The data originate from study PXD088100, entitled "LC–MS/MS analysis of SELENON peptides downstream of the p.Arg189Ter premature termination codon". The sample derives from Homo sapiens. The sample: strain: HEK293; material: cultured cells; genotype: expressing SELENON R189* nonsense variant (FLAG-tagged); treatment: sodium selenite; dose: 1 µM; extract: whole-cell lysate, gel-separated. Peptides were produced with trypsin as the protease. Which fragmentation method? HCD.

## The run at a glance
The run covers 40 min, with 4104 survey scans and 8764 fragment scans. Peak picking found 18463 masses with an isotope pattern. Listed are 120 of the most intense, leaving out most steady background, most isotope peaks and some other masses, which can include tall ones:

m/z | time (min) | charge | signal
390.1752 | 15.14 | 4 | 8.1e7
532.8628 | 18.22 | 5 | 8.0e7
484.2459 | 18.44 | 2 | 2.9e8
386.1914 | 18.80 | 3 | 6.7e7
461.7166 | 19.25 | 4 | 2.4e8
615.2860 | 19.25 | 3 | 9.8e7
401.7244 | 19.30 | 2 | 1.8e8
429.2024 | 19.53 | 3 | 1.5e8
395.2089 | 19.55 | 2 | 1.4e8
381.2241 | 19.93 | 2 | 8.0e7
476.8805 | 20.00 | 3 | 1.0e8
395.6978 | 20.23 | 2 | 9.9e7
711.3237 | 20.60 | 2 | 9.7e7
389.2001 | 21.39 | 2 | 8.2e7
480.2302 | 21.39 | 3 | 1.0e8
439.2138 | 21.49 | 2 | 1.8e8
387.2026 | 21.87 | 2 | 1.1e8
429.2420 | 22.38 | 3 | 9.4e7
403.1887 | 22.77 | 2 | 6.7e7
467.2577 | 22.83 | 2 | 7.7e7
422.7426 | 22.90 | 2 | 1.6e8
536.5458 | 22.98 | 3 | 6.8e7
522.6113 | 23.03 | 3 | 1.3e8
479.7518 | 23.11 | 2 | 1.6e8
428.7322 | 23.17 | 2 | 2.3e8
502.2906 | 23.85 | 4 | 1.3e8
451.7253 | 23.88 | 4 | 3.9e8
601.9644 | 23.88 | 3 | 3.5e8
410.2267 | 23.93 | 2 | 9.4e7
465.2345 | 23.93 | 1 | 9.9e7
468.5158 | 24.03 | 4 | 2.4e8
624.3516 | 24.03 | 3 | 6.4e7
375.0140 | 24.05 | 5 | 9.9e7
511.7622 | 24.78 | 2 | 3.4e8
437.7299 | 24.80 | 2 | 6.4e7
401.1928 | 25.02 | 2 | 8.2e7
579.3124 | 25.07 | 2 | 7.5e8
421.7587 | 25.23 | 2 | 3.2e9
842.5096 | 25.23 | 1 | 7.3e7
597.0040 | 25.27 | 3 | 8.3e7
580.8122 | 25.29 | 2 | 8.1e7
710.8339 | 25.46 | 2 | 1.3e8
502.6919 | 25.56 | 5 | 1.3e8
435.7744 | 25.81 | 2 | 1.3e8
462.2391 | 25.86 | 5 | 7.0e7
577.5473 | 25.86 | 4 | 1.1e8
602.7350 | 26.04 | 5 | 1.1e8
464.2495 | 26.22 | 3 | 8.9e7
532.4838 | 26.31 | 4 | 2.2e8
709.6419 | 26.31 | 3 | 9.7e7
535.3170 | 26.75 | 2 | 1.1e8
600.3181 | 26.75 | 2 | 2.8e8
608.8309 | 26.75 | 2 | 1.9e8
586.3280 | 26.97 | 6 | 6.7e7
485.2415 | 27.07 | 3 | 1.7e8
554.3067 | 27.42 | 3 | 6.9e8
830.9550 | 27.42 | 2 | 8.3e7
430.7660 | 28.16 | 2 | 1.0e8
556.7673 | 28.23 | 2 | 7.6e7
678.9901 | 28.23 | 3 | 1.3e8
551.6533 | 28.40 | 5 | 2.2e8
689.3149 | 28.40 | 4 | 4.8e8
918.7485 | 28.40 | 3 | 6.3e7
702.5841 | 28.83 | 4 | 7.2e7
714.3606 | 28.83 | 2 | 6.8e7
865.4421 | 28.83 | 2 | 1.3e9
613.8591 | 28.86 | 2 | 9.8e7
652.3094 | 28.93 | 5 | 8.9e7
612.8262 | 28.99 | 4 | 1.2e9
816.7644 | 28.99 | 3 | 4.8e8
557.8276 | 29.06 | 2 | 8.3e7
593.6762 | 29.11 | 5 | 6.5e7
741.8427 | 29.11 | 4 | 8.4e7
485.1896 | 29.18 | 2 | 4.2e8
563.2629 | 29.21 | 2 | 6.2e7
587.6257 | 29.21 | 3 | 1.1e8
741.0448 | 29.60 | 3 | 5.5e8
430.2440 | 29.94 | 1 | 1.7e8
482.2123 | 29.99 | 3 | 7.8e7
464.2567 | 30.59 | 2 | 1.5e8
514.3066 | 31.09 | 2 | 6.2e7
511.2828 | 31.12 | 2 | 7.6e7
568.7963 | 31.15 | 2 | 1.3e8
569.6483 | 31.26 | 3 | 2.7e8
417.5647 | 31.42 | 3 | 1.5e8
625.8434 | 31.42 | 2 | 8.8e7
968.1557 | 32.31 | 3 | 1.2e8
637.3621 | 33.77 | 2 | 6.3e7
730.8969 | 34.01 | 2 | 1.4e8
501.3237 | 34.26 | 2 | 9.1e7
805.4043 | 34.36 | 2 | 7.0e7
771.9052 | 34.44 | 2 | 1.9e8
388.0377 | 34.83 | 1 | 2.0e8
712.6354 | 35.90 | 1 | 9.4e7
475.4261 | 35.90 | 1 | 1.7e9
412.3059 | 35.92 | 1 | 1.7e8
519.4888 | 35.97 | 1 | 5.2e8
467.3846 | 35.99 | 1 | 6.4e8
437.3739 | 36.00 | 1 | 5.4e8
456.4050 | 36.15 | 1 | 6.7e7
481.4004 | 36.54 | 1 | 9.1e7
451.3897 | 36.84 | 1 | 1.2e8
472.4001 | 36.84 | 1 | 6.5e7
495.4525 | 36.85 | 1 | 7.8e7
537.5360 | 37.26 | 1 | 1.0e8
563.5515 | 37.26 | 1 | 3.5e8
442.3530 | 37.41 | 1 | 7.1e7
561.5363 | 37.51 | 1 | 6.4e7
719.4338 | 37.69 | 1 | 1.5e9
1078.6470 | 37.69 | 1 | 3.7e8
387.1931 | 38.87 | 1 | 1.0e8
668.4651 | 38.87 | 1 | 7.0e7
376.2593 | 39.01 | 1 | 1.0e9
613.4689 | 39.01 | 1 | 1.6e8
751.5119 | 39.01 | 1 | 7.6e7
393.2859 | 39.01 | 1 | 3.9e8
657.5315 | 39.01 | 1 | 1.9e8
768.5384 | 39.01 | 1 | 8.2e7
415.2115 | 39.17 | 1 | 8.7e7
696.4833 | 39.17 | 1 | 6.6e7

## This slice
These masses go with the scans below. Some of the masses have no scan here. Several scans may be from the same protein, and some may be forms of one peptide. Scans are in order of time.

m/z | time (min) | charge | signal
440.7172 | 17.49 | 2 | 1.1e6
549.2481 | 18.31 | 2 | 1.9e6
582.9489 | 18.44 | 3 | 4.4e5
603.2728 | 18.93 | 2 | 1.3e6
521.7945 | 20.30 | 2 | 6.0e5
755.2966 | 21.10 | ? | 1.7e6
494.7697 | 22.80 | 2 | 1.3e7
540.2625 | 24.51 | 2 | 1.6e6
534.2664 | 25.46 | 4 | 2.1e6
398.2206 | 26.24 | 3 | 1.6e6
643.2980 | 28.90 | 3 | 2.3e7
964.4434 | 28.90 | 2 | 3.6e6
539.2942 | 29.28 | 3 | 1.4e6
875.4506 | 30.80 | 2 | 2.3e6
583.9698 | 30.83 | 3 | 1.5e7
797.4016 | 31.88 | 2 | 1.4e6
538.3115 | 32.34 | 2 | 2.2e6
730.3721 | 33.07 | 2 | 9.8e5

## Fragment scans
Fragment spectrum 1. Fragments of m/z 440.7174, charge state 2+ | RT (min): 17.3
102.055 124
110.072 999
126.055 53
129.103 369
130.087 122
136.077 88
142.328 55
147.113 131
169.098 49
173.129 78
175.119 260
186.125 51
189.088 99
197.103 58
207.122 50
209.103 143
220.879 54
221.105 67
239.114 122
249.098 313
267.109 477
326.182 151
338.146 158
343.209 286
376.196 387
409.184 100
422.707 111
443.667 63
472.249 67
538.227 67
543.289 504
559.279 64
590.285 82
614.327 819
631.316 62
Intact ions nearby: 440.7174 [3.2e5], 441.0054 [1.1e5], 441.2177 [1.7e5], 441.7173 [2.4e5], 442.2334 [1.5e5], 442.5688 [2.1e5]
Identified fragments:
a1 102.055
H immonium 110.072
PA internal 169.098
y1 175.119
HA internal 209.103
a2 239.114
b2-18 249.098
b2 267.109
y3-17 326.182
b3 338.146
y3 343.209
y7^2 376.196
b4 409.184
y4 472.249
b5 538.227
y5 543.289
y6 614.327
Rank 1: (ac)-SHAAEPAR [very high, 99%]
Source protein: Transcription factor E3 (TFE3, P19532)

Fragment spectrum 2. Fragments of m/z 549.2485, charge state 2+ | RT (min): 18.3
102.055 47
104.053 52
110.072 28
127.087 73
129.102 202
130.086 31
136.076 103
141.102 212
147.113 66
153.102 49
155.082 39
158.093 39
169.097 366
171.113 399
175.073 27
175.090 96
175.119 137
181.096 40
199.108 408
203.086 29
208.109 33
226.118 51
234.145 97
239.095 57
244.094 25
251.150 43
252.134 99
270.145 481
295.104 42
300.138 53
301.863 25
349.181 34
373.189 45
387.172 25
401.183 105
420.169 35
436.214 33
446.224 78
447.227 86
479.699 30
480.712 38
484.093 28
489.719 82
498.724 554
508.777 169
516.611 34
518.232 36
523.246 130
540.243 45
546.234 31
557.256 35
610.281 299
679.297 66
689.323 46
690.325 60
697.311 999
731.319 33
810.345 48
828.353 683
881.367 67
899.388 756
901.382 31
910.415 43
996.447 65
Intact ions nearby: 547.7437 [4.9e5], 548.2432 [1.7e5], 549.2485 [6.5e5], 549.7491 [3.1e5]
Identified fragments:
M immonium 104.053
PA-28 internal 141.102
y1-17 158.093
PA internal 169.097
a2 171.113
AM-28 internal 175.090
y1 175.119
b2-18 181.096
b2 199.108
AM internal 203.086
b3-18 252.134
b3 270.145
PAM internal 300.138
y3 349.181
a4 373.189
PAMS internal 387.172
b4 401.183
y4 436.214
y10-18^2 489.719
y10^2 498.724
y5 523.246
precursor-18^2 540.243
y6 610.281
y7-18 679.297
y7 697.311
y8-18 810.345
y8 828.353
y9 899.388
y10 996.447
Rank 1: TPAMSSSSSSR [very high, 99%]
Source protein: Transcription factor E3 (TFE3, P19532)

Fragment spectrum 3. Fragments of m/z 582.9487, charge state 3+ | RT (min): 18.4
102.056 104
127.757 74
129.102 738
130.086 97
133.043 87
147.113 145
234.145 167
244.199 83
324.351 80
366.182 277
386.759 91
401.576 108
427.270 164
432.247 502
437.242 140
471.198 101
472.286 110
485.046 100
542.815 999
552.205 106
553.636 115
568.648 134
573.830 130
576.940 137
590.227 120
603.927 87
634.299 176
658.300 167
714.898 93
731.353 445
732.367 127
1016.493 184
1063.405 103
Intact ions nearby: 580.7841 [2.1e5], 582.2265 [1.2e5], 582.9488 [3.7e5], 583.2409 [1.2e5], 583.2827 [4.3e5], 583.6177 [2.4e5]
Identified fragments:
E immonium 102.056
y1-18 129.102
y1-17 130.086
C(cam) immonium 133.043
y1 147.113
y2 234.145
y7^2 366.182
b4 427.270
y4 432.247
precursor-18^3 576.940
y6 634.299
b12^2 658.300
y7 731.353
b9 1016.493
Rank 1: KGQIKEDGC(cam)PSDPTSK [high, 90%]
Source protein: Zinc finger protein 131 (ZNF131, P52739)

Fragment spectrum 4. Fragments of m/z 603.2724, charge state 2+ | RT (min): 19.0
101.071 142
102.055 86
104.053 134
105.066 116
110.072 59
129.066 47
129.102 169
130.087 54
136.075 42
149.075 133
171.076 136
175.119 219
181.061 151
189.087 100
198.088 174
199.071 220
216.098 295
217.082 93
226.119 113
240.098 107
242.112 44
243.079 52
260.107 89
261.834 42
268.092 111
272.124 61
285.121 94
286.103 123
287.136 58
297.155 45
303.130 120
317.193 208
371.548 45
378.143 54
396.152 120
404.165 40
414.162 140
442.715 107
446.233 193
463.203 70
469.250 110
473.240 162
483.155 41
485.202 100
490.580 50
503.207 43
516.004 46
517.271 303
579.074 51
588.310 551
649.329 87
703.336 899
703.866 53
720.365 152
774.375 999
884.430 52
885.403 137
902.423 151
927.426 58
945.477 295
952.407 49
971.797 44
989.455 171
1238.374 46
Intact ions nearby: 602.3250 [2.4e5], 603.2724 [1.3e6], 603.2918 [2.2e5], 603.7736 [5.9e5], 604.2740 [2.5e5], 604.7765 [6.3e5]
Identified fragments:
Q immonium 101.071
a1 102.055
y1 175.119
a2 189.087
SQ-18 internal 198.088
b2-18 199.071
SQ internal 216.098
b2 217.082
AAE internal 272.124
SSQ-18 internal 285.121
b3-18 286.103
SQA internal 287.136
SSQ internal 303.130
y3 317.193
b4-18 414.162
y9-18^2 442.715
y4 446.233
b5-18 485.202
b5 503.207
y5 517.271
y6 588.310
y7 703.336
y8 774.375
y9-18 884.430
y9-17 885.403
y9 902.423
y10 989.455
Rank 1: ESSQADAAEAAR [very high, 99%]
Source protein: Zinc finger protein 131 (ZNF131, P52739)

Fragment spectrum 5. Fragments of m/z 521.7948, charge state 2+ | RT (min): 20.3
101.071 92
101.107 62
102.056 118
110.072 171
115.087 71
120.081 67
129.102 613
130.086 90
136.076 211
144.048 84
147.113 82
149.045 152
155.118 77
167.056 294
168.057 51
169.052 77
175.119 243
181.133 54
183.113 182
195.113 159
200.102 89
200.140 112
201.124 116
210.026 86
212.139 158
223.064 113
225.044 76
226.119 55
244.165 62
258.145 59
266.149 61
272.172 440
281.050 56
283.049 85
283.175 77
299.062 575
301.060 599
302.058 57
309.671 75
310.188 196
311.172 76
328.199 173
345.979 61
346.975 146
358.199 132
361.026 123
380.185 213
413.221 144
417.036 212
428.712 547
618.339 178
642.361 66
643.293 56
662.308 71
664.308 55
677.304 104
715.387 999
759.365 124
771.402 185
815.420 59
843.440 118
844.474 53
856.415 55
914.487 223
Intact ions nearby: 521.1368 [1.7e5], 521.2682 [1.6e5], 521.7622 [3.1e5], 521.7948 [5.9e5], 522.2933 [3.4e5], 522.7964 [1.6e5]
Identified fragments:
Q immonium 101.071
a1 101.107
F immonium 120.081
y1 175.119
b2-17 183.113
b2 200.140
y5^2 309.671
b3-18 310.188
b3-17 311.172
b3 328.199
y6^2 358.199
y5 618.339
y6 715.387
y8 914.487
Rank 1: KAQPPQAFR [very high, 99%]
Source protein: AT-rich interactive domain-containing protein 3A (ARID3A, Q99856)

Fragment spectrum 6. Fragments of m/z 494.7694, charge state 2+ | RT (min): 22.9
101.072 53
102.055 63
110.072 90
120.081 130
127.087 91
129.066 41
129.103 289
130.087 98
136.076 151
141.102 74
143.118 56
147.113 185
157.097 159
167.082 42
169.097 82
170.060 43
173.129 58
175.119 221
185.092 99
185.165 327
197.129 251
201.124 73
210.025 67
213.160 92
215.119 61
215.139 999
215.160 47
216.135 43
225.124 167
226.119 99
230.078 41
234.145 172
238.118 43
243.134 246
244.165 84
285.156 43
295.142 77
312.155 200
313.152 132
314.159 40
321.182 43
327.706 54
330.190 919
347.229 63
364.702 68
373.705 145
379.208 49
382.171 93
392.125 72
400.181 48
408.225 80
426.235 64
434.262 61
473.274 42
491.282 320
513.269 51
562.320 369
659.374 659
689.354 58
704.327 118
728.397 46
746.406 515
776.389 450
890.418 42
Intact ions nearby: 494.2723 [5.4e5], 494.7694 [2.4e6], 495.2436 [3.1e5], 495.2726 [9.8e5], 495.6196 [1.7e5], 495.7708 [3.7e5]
Identified fragments:
AG-28 internal 101.072
a1 102.055
AG internal 129.066
y1-18 129.103
y1-17 130.087
PA-28 internal 141.102
y1 147.113
SP-28 internal 157.097
SP-18 internal 167.082
PA internal 169.097
LS-28 internal 173.129
SP internal 185.092
LS internal 201.124
a2 215.139
y2-18 216.135
b2-18 225.124
PAG internal 226.119
y2 234.145
b2 243.134
b3-18 312.155
SPAG internal 313.152
y7-18^2 321.182
y7^2 330.190
y3 347.229
y8-18^2 364.702
y8^2 373.705
PAGSI internal 426.235
y4 434.262
y5-18 473.274
y5 491.282
PAGSIS internal 513.269
y6 562.320
y7 659.374
y8-18 728.397
y8 746.406
Rank 1: ELSPAGSISK [very high, 99%]
Source protein: Poly(A)-specific ribonuclease PARN (PARN, O95453)

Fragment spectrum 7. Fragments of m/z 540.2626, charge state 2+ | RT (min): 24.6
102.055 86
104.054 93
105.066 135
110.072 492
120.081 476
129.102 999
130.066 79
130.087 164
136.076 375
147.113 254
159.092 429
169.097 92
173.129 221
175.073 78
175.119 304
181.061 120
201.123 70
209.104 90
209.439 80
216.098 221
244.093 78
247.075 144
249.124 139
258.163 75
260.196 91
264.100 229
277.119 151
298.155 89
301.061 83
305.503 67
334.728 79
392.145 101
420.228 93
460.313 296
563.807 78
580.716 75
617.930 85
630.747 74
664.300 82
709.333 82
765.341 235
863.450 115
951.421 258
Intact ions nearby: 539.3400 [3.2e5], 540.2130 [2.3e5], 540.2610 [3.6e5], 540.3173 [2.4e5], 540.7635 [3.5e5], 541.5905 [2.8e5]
Identified fragments:
E immonium 102.055
y1-18 129.102
y1-17 130.087
y1 147.113
W immonium 159.092
b2-17 298.155
y3 420.228
y5 664.300
y6 765.341
y7 951.421
Rank 1: KWTEDSWK [very high, 99%]
Source protein: Poly(A)-specific ribonuclease PARN (PARN, O95453)

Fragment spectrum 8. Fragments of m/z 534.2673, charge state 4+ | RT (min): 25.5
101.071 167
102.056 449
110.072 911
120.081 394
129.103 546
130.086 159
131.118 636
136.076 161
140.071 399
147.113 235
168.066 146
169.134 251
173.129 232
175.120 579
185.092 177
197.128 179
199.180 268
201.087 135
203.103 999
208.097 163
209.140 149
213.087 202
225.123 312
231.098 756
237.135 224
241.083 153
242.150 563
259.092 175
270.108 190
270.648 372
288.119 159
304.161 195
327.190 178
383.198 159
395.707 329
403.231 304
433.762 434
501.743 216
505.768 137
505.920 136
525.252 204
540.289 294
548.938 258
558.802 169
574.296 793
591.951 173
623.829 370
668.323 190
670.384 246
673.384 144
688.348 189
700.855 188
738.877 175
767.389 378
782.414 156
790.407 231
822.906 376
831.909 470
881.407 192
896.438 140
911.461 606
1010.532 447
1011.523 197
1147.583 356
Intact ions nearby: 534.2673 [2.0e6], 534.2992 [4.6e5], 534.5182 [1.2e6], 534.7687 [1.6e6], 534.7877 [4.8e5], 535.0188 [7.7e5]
Identified fragments:
Q immonium 101.071
E immonium 102.056
H immonium 110.072
y1 175.120
TE-28 internal 203.103
VH-28 internal 209.140
TE-18 internal 213.087
b2-17 225.123
TE internal 231.098
VH internal 237.135
EE-18 internal 241.083
b2 242.150
EE internal 259.092
EGT-18 internal 270.108
y4^2 270.648
EGT internal 288.119
y2 304.161
y5^2 327.190
y9^3 383.198
y3 403.231
y8^2 505.768
y4 540.289
y9^2 574.296
y10^2 623.829
y11^2 688.348
y12^2 738.877
y13^2 767.389
y6 782.414
y14-18^2 822.906
y14^2 831.909
y15^2 896.438
y7 911.461
y8 1010.532
y9 1147.583
Rank 1: IQTEEGTEVHVEELHVER [very high, 99%]
Source protein: Zinc finger protein 131 (ZNF131, P52739)

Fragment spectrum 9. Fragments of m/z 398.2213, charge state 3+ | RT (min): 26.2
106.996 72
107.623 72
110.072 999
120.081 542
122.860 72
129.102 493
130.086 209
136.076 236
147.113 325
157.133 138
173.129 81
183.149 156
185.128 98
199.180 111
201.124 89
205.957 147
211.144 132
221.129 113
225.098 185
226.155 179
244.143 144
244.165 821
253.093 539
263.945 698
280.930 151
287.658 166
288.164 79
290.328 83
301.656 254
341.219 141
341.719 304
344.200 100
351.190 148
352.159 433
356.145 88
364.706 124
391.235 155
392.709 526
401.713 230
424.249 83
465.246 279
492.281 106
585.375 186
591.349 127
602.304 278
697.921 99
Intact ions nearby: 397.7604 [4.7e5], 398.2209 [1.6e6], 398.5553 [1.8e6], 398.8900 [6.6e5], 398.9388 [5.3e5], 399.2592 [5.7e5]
Identified fragments:
H immonium 110.072
F immonium 120.081
y1-18 129.102
y1-17 130.086
y1 147.113
VT-28 internal 173.129
VT internal 201.124
a2 225.098
y2-18 226.155
y2 244.165
b2 253.093
b5^2 301.656
b6^2 351.190
b3 352.159
y6^2 364.706
y3 391.235
b7-18^2 392.709
b7^2 401.713
b4 465.246
y4 492.281
y5 591.349
b5 602.304
Rank 1: DHVLHVTFPK [very high, 99%]
Source protein: Poly(A)-specific ribonuclease PARN (PARN, O95453)

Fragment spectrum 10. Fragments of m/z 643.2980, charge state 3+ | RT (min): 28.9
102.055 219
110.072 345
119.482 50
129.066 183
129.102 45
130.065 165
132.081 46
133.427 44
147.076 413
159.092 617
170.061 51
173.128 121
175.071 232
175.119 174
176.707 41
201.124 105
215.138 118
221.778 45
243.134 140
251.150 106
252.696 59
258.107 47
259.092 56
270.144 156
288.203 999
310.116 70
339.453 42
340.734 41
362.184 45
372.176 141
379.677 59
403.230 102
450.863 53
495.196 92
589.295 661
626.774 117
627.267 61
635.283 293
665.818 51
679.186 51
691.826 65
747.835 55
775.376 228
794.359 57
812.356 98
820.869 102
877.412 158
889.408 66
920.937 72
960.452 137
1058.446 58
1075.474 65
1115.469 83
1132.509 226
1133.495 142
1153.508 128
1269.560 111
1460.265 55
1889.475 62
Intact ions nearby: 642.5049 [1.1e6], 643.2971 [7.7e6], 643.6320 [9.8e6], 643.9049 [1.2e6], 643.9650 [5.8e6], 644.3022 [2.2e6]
Identified fragments:
E immonium 102.055
H immonium 110.072
a2 147.076
W immonium 159.092
SL-28 internal 173.128
b2 175.071
y1 175.119
SL internal 201.124
LE-28 internal 215.138
LE internal 243.134
LH internal 251.150
EE internal 259.092
b3-18 270.144
y2 288.203
HGD internal 310.116
LEE internal 372.176
y6-17^2 379.677
y3 403.230
y5 589.295
y11-17^2 626.774
y11^2 635.283
y12^2 691.826
y13-17^2 747.835
y6 775.376
y14-17^2 812.356
y14^2 820.869
y15^2 877.412
y7 889.408
y8 960.452
y9-17 1058.446
y9 1075.474
y10-17 1115.469
y10 1132.509
b11 1153.508
y11 1269.560
Rank 1: SSLEELHGDANWGEDLR [very high, 99%]
Source protein: SUN domain-containing protein 2 (SUN2, Q9UH99)

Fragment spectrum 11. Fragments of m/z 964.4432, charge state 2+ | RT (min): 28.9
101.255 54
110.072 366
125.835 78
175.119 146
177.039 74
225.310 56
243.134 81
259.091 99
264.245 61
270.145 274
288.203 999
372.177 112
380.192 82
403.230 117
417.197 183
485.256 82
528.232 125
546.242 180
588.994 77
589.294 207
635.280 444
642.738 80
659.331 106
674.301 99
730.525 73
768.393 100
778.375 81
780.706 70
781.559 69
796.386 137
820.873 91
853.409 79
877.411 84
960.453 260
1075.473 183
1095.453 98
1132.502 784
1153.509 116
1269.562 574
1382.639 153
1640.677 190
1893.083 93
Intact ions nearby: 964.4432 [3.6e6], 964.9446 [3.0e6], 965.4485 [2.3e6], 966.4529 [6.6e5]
The same neutral mass as scan 10, at another charge and at about the same time. The peaks in common include that scan's y5, y8, y9, y10, y11, y11^2, y14^2 and y15^2.
Identified fragments:
H immonium 110.072
y1 175.119
LE internal 243.134
EE internal 259.091
b3-18 270.145
y2 288.203
LEE internal 372.177
ELH internal 380.192
y3 403.230
b4 417.197
b5-18 528.232
b5 546.242
y5 589.294
y11^2 635.280
b6 659.331
a7 768.393
b7-18 778.375
b7 796.386
y14^2 820.873
b8 853.409
y15^2 877.411
y8 960.453
y9 1075.473
y10 1132.502
b11 1153.509
y11 1269.562
y12 1382.639
b15 1640.677
Rank 1: SSLEELHGDANWGEDLR [very high, 99%]
Source protein: SUN domain-containing protein 2 (SUN2, Q9UH99)

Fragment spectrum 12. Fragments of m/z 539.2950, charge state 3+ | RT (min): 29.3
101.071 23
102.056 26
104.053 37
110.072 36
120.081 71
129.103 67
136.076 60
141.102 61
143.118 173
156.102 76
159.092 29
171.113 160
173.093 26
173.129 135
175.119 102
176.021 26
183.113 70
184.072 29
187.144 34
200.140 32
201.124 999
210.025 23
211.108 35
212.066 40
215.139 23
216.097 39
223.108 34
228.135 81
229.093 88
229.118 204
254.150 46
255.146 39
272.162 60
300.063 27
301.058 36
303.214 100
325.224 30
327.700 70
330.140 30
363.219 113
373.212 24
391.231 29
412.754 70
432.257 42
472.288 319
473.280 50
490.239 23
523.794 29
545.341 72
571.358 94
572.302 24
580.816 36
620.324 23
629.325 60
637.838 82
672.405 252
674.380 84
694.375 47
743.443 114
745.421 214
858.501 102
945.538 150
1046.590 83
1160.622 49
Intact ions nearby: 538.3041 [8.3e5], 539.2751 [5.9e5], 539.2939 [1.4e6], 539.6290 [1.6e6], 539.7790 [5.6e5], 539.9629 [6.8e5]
Identified fragments:
E immonium 102.056
y1 175.119
IN-28 internal 200.140
a2 201.124
b2-18 211.108
NT internal 216.097
IN internal 228.135
NN internal 229.093
b2 229.118
SLA-18 internal 254.150
SLA internal 272.162
y2 303.214
NNT internal 330.140
y6^2 373.212
y3 432.257
y8^2 473.280
y9^2 523.794
y4 545.341
y10-17^2 572.302
y10^2 580.816
y11-17^2 629.325
y11^2 637.838
y5 674.380
y12^2 694.375
y6 745.421
y7 858.501
y8 945.538
y9 1046.590
y10 1160.622
Rank 1: DIINNTSLAELEKR [very high, 99%]
Source protein: Poly(A)-specific ribonuclease PARN (PARN, O95453)

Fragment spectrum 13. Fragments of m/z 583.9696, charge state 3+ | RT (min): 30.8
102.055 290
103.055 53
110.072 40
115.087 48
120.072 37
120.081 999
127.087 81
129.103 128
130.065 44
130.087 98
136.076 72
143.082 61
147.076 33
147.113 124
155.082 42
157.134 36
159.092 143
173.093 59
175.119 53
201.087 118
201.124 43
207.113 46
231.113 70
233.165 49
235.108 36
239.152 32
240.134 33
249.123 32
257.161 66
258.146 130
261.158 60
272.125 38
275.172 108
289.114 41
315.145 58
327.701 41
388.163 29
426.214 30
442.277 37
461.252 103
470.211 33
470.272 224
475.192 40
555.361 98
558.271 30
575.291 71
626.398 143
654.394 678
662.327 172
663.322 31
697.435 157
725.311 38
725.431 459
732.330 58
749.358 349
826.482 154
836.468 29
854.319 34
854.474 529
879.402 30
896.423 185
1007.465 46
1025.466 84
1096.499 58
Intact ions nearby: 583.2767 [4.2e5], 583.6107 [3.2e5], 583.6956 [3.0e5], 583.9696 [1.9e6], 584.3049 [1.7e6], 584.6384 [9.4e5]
Identified fragments:
E immonium 102.055
AA-28 internal 115.087
F immonium 120.081
b2-17^2 127.087
y1-18 129.103
y1-17 130.087
AA internal 143.082
y1 147.113
W immonium 159.092
EA-28 internal 173.093
EA internal 201.087
FS-28 internal 207.113
FS internal 235.108
y2-18 257.161
y2-17 258.146
AAE internal 272.125
y2 275.172
SSN internal 289.114
WQ internal 315.145
b6^2 327.701
SNW internal 388.163
a4 442.277
y3 461.252
b4 470.272
SSNW internal 475.192
y4-17 558.271
y4 575.291
a6 626.398
b6 654.394
y5 662.327
a7 697.435
b7 725.431
y6-17 732.330
y6 749.358
a8 826.482
b8-18 836.468
b8 854.474
y7-17 879.402
y7 896.423
y8-18 1007.465
y8 1025.466
y9 1096.499
Rank 1: RLEALAAEFSSNWQK [very high, 99%]
Source protein: SUN domain-containing protein 2 (SUN2, Q9UH99)

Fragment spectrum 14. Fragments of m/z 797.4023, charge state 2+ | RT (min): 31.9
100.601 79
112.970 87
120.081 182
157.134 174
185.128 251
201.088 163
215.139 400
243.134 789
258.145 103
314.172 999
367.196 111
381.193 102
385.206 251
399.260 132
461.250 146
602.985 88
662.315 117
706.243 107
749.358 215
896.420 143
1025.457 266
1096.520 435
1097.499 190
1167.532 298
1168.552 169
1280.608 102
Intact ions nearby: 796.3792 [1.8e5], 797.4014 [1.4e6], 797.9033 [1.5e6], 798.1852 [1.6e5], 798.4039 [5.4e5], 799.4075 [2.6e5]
Against scan 13, this peptide measures about 156.10 Da lighter. Shared peaks include scan 13's y3, y5, y6, y7, y8 and y9. Shifted by that mass: scan 13's b4 to 314.172 (b3 here).
Identified fragments:
F immonium 120.081
AL-28 internal 157.134
AL internal 185.128
EA internal 201.088
a2 215.139
b2 243.134
y2-17 258.145
b3 314.172
EALA internal 385.206
y3 461.250
y5 662.315
y6 749.358
y7 896.420
y8 1025.457
y9 1096.520
y10 1167.532
y11 1280.608
Rank 1: LEALAAEFSSNWQK [very high, 99%]
Source protein: SUN domain-containing protein 2 (SUN2, Q9UH99)

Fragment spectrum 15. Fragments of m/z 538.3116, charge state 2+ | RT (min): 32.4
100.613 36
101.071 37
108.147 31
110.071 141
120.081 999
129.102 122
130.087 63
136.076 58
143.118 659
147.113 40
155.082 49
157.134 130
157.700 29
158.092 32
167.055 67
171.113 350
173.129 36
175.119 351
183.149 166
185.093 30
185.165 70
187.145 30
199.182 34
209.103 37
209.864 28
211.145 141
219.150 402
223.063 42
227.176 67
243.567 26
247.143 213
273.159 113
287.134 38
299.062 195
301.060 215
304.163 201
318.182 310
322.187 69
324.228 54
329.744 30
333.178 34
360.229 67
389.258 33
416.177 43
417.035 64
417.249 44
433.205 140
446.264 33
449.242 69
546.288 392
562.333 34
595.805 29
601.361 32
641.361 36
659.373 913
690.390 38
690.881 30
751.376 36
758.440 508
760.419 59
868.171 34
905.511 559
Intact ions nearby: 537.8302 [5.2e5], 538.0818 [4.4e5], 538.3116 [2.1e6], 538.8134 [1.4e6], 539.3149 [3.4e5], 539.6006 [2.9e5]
Identified fragments:
F immonium 120.081
a2 143.118
y1-17 158.092
b2 171.113
y1 175.119
LL-28 internal 199.182
VF-28 internal 219.150
LL internal 227.176
VF internal 247.143
y2-17 287.134
y2 304.163
b3 318.182
FVL internal 360.229
a4 389.258
y3-17 416.177
b4 417.249
y3 433.205
y4 546.288
y5-18 641.361
y5 659.373
y6 758.440
y7 905.511
Rank 1: AVFVLLEER [very high, 99%]
Source protein: Transcription factor E3 (TFE3, P19532)

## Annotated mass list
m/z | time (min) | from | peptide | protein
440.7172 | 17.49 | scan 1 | (ac)-SHAAEPAR | TFE3
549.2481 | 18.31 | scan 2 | TPAMSSSSSSR | TFE3
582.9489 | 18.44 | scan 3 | KGQIKEDGC(cam)PSDPTSK | ZNF131
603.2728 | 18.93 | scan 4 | ESSQADAAEAAR | ZNF131
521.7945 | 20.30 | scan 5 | KAQPPQAFR | ARID3A
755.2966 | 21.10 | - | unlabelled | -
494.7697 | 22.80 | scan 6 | ELSPAGSISK | PARN
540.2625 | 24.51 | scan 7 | KWTEDSWK | PARN
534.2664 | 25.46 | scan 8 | IQTEEGTEVHVEELHVER | ZNF131
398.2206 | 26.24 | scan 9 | DHVLHVTFPK | PARN
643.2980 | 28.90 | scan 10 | SSLEELHGDANWGEDLR | SUN2
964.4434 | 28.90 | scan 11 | SSLEELHGDANWGEDLR | SUN2
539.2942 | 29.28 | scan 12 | DIINNTSLAELEKR | PARN
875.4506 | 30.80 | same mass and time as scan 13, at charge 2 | RLEALAAEFSSNWQK | SUN2
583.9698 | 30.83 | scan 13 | RLEALAAEFSSNWQK | SUN2
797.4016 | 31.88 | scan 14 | LEALAAEFSSNWQK | SUN2
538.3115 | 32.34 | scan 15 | AVFVLLEER | TFE3
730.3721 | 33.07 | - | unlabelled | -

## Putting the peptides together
- Scans 1, 2 and 15: 3 peptides of Transcription factor E3 (TFE3, P19532). These scans cover residues 2-9, 21-29 and 103-113 of its 575 residues.
- Scans 3, 4 and 8: 3 peptides of Zinc finger protein 131 (ZNF131, P52739). These scans cover residues 227-242, 530-547 and 578-589 of its 623 residues.
- Scans 6, 7, 9 and 12: 4 peptides of Poly(A)-specific ribonuclease PARN (PARN, O95453). These scans cover residues 336-349, 445-454, 525-532 and 617-626 of its 639 residues.
- Scans 10, 11, 13 and 14: 3 peptides of SUN domain-containing protein 2 (SUN2, Q9UH99). These scans cover residues 84-100 and 286-300 of its 717 residues.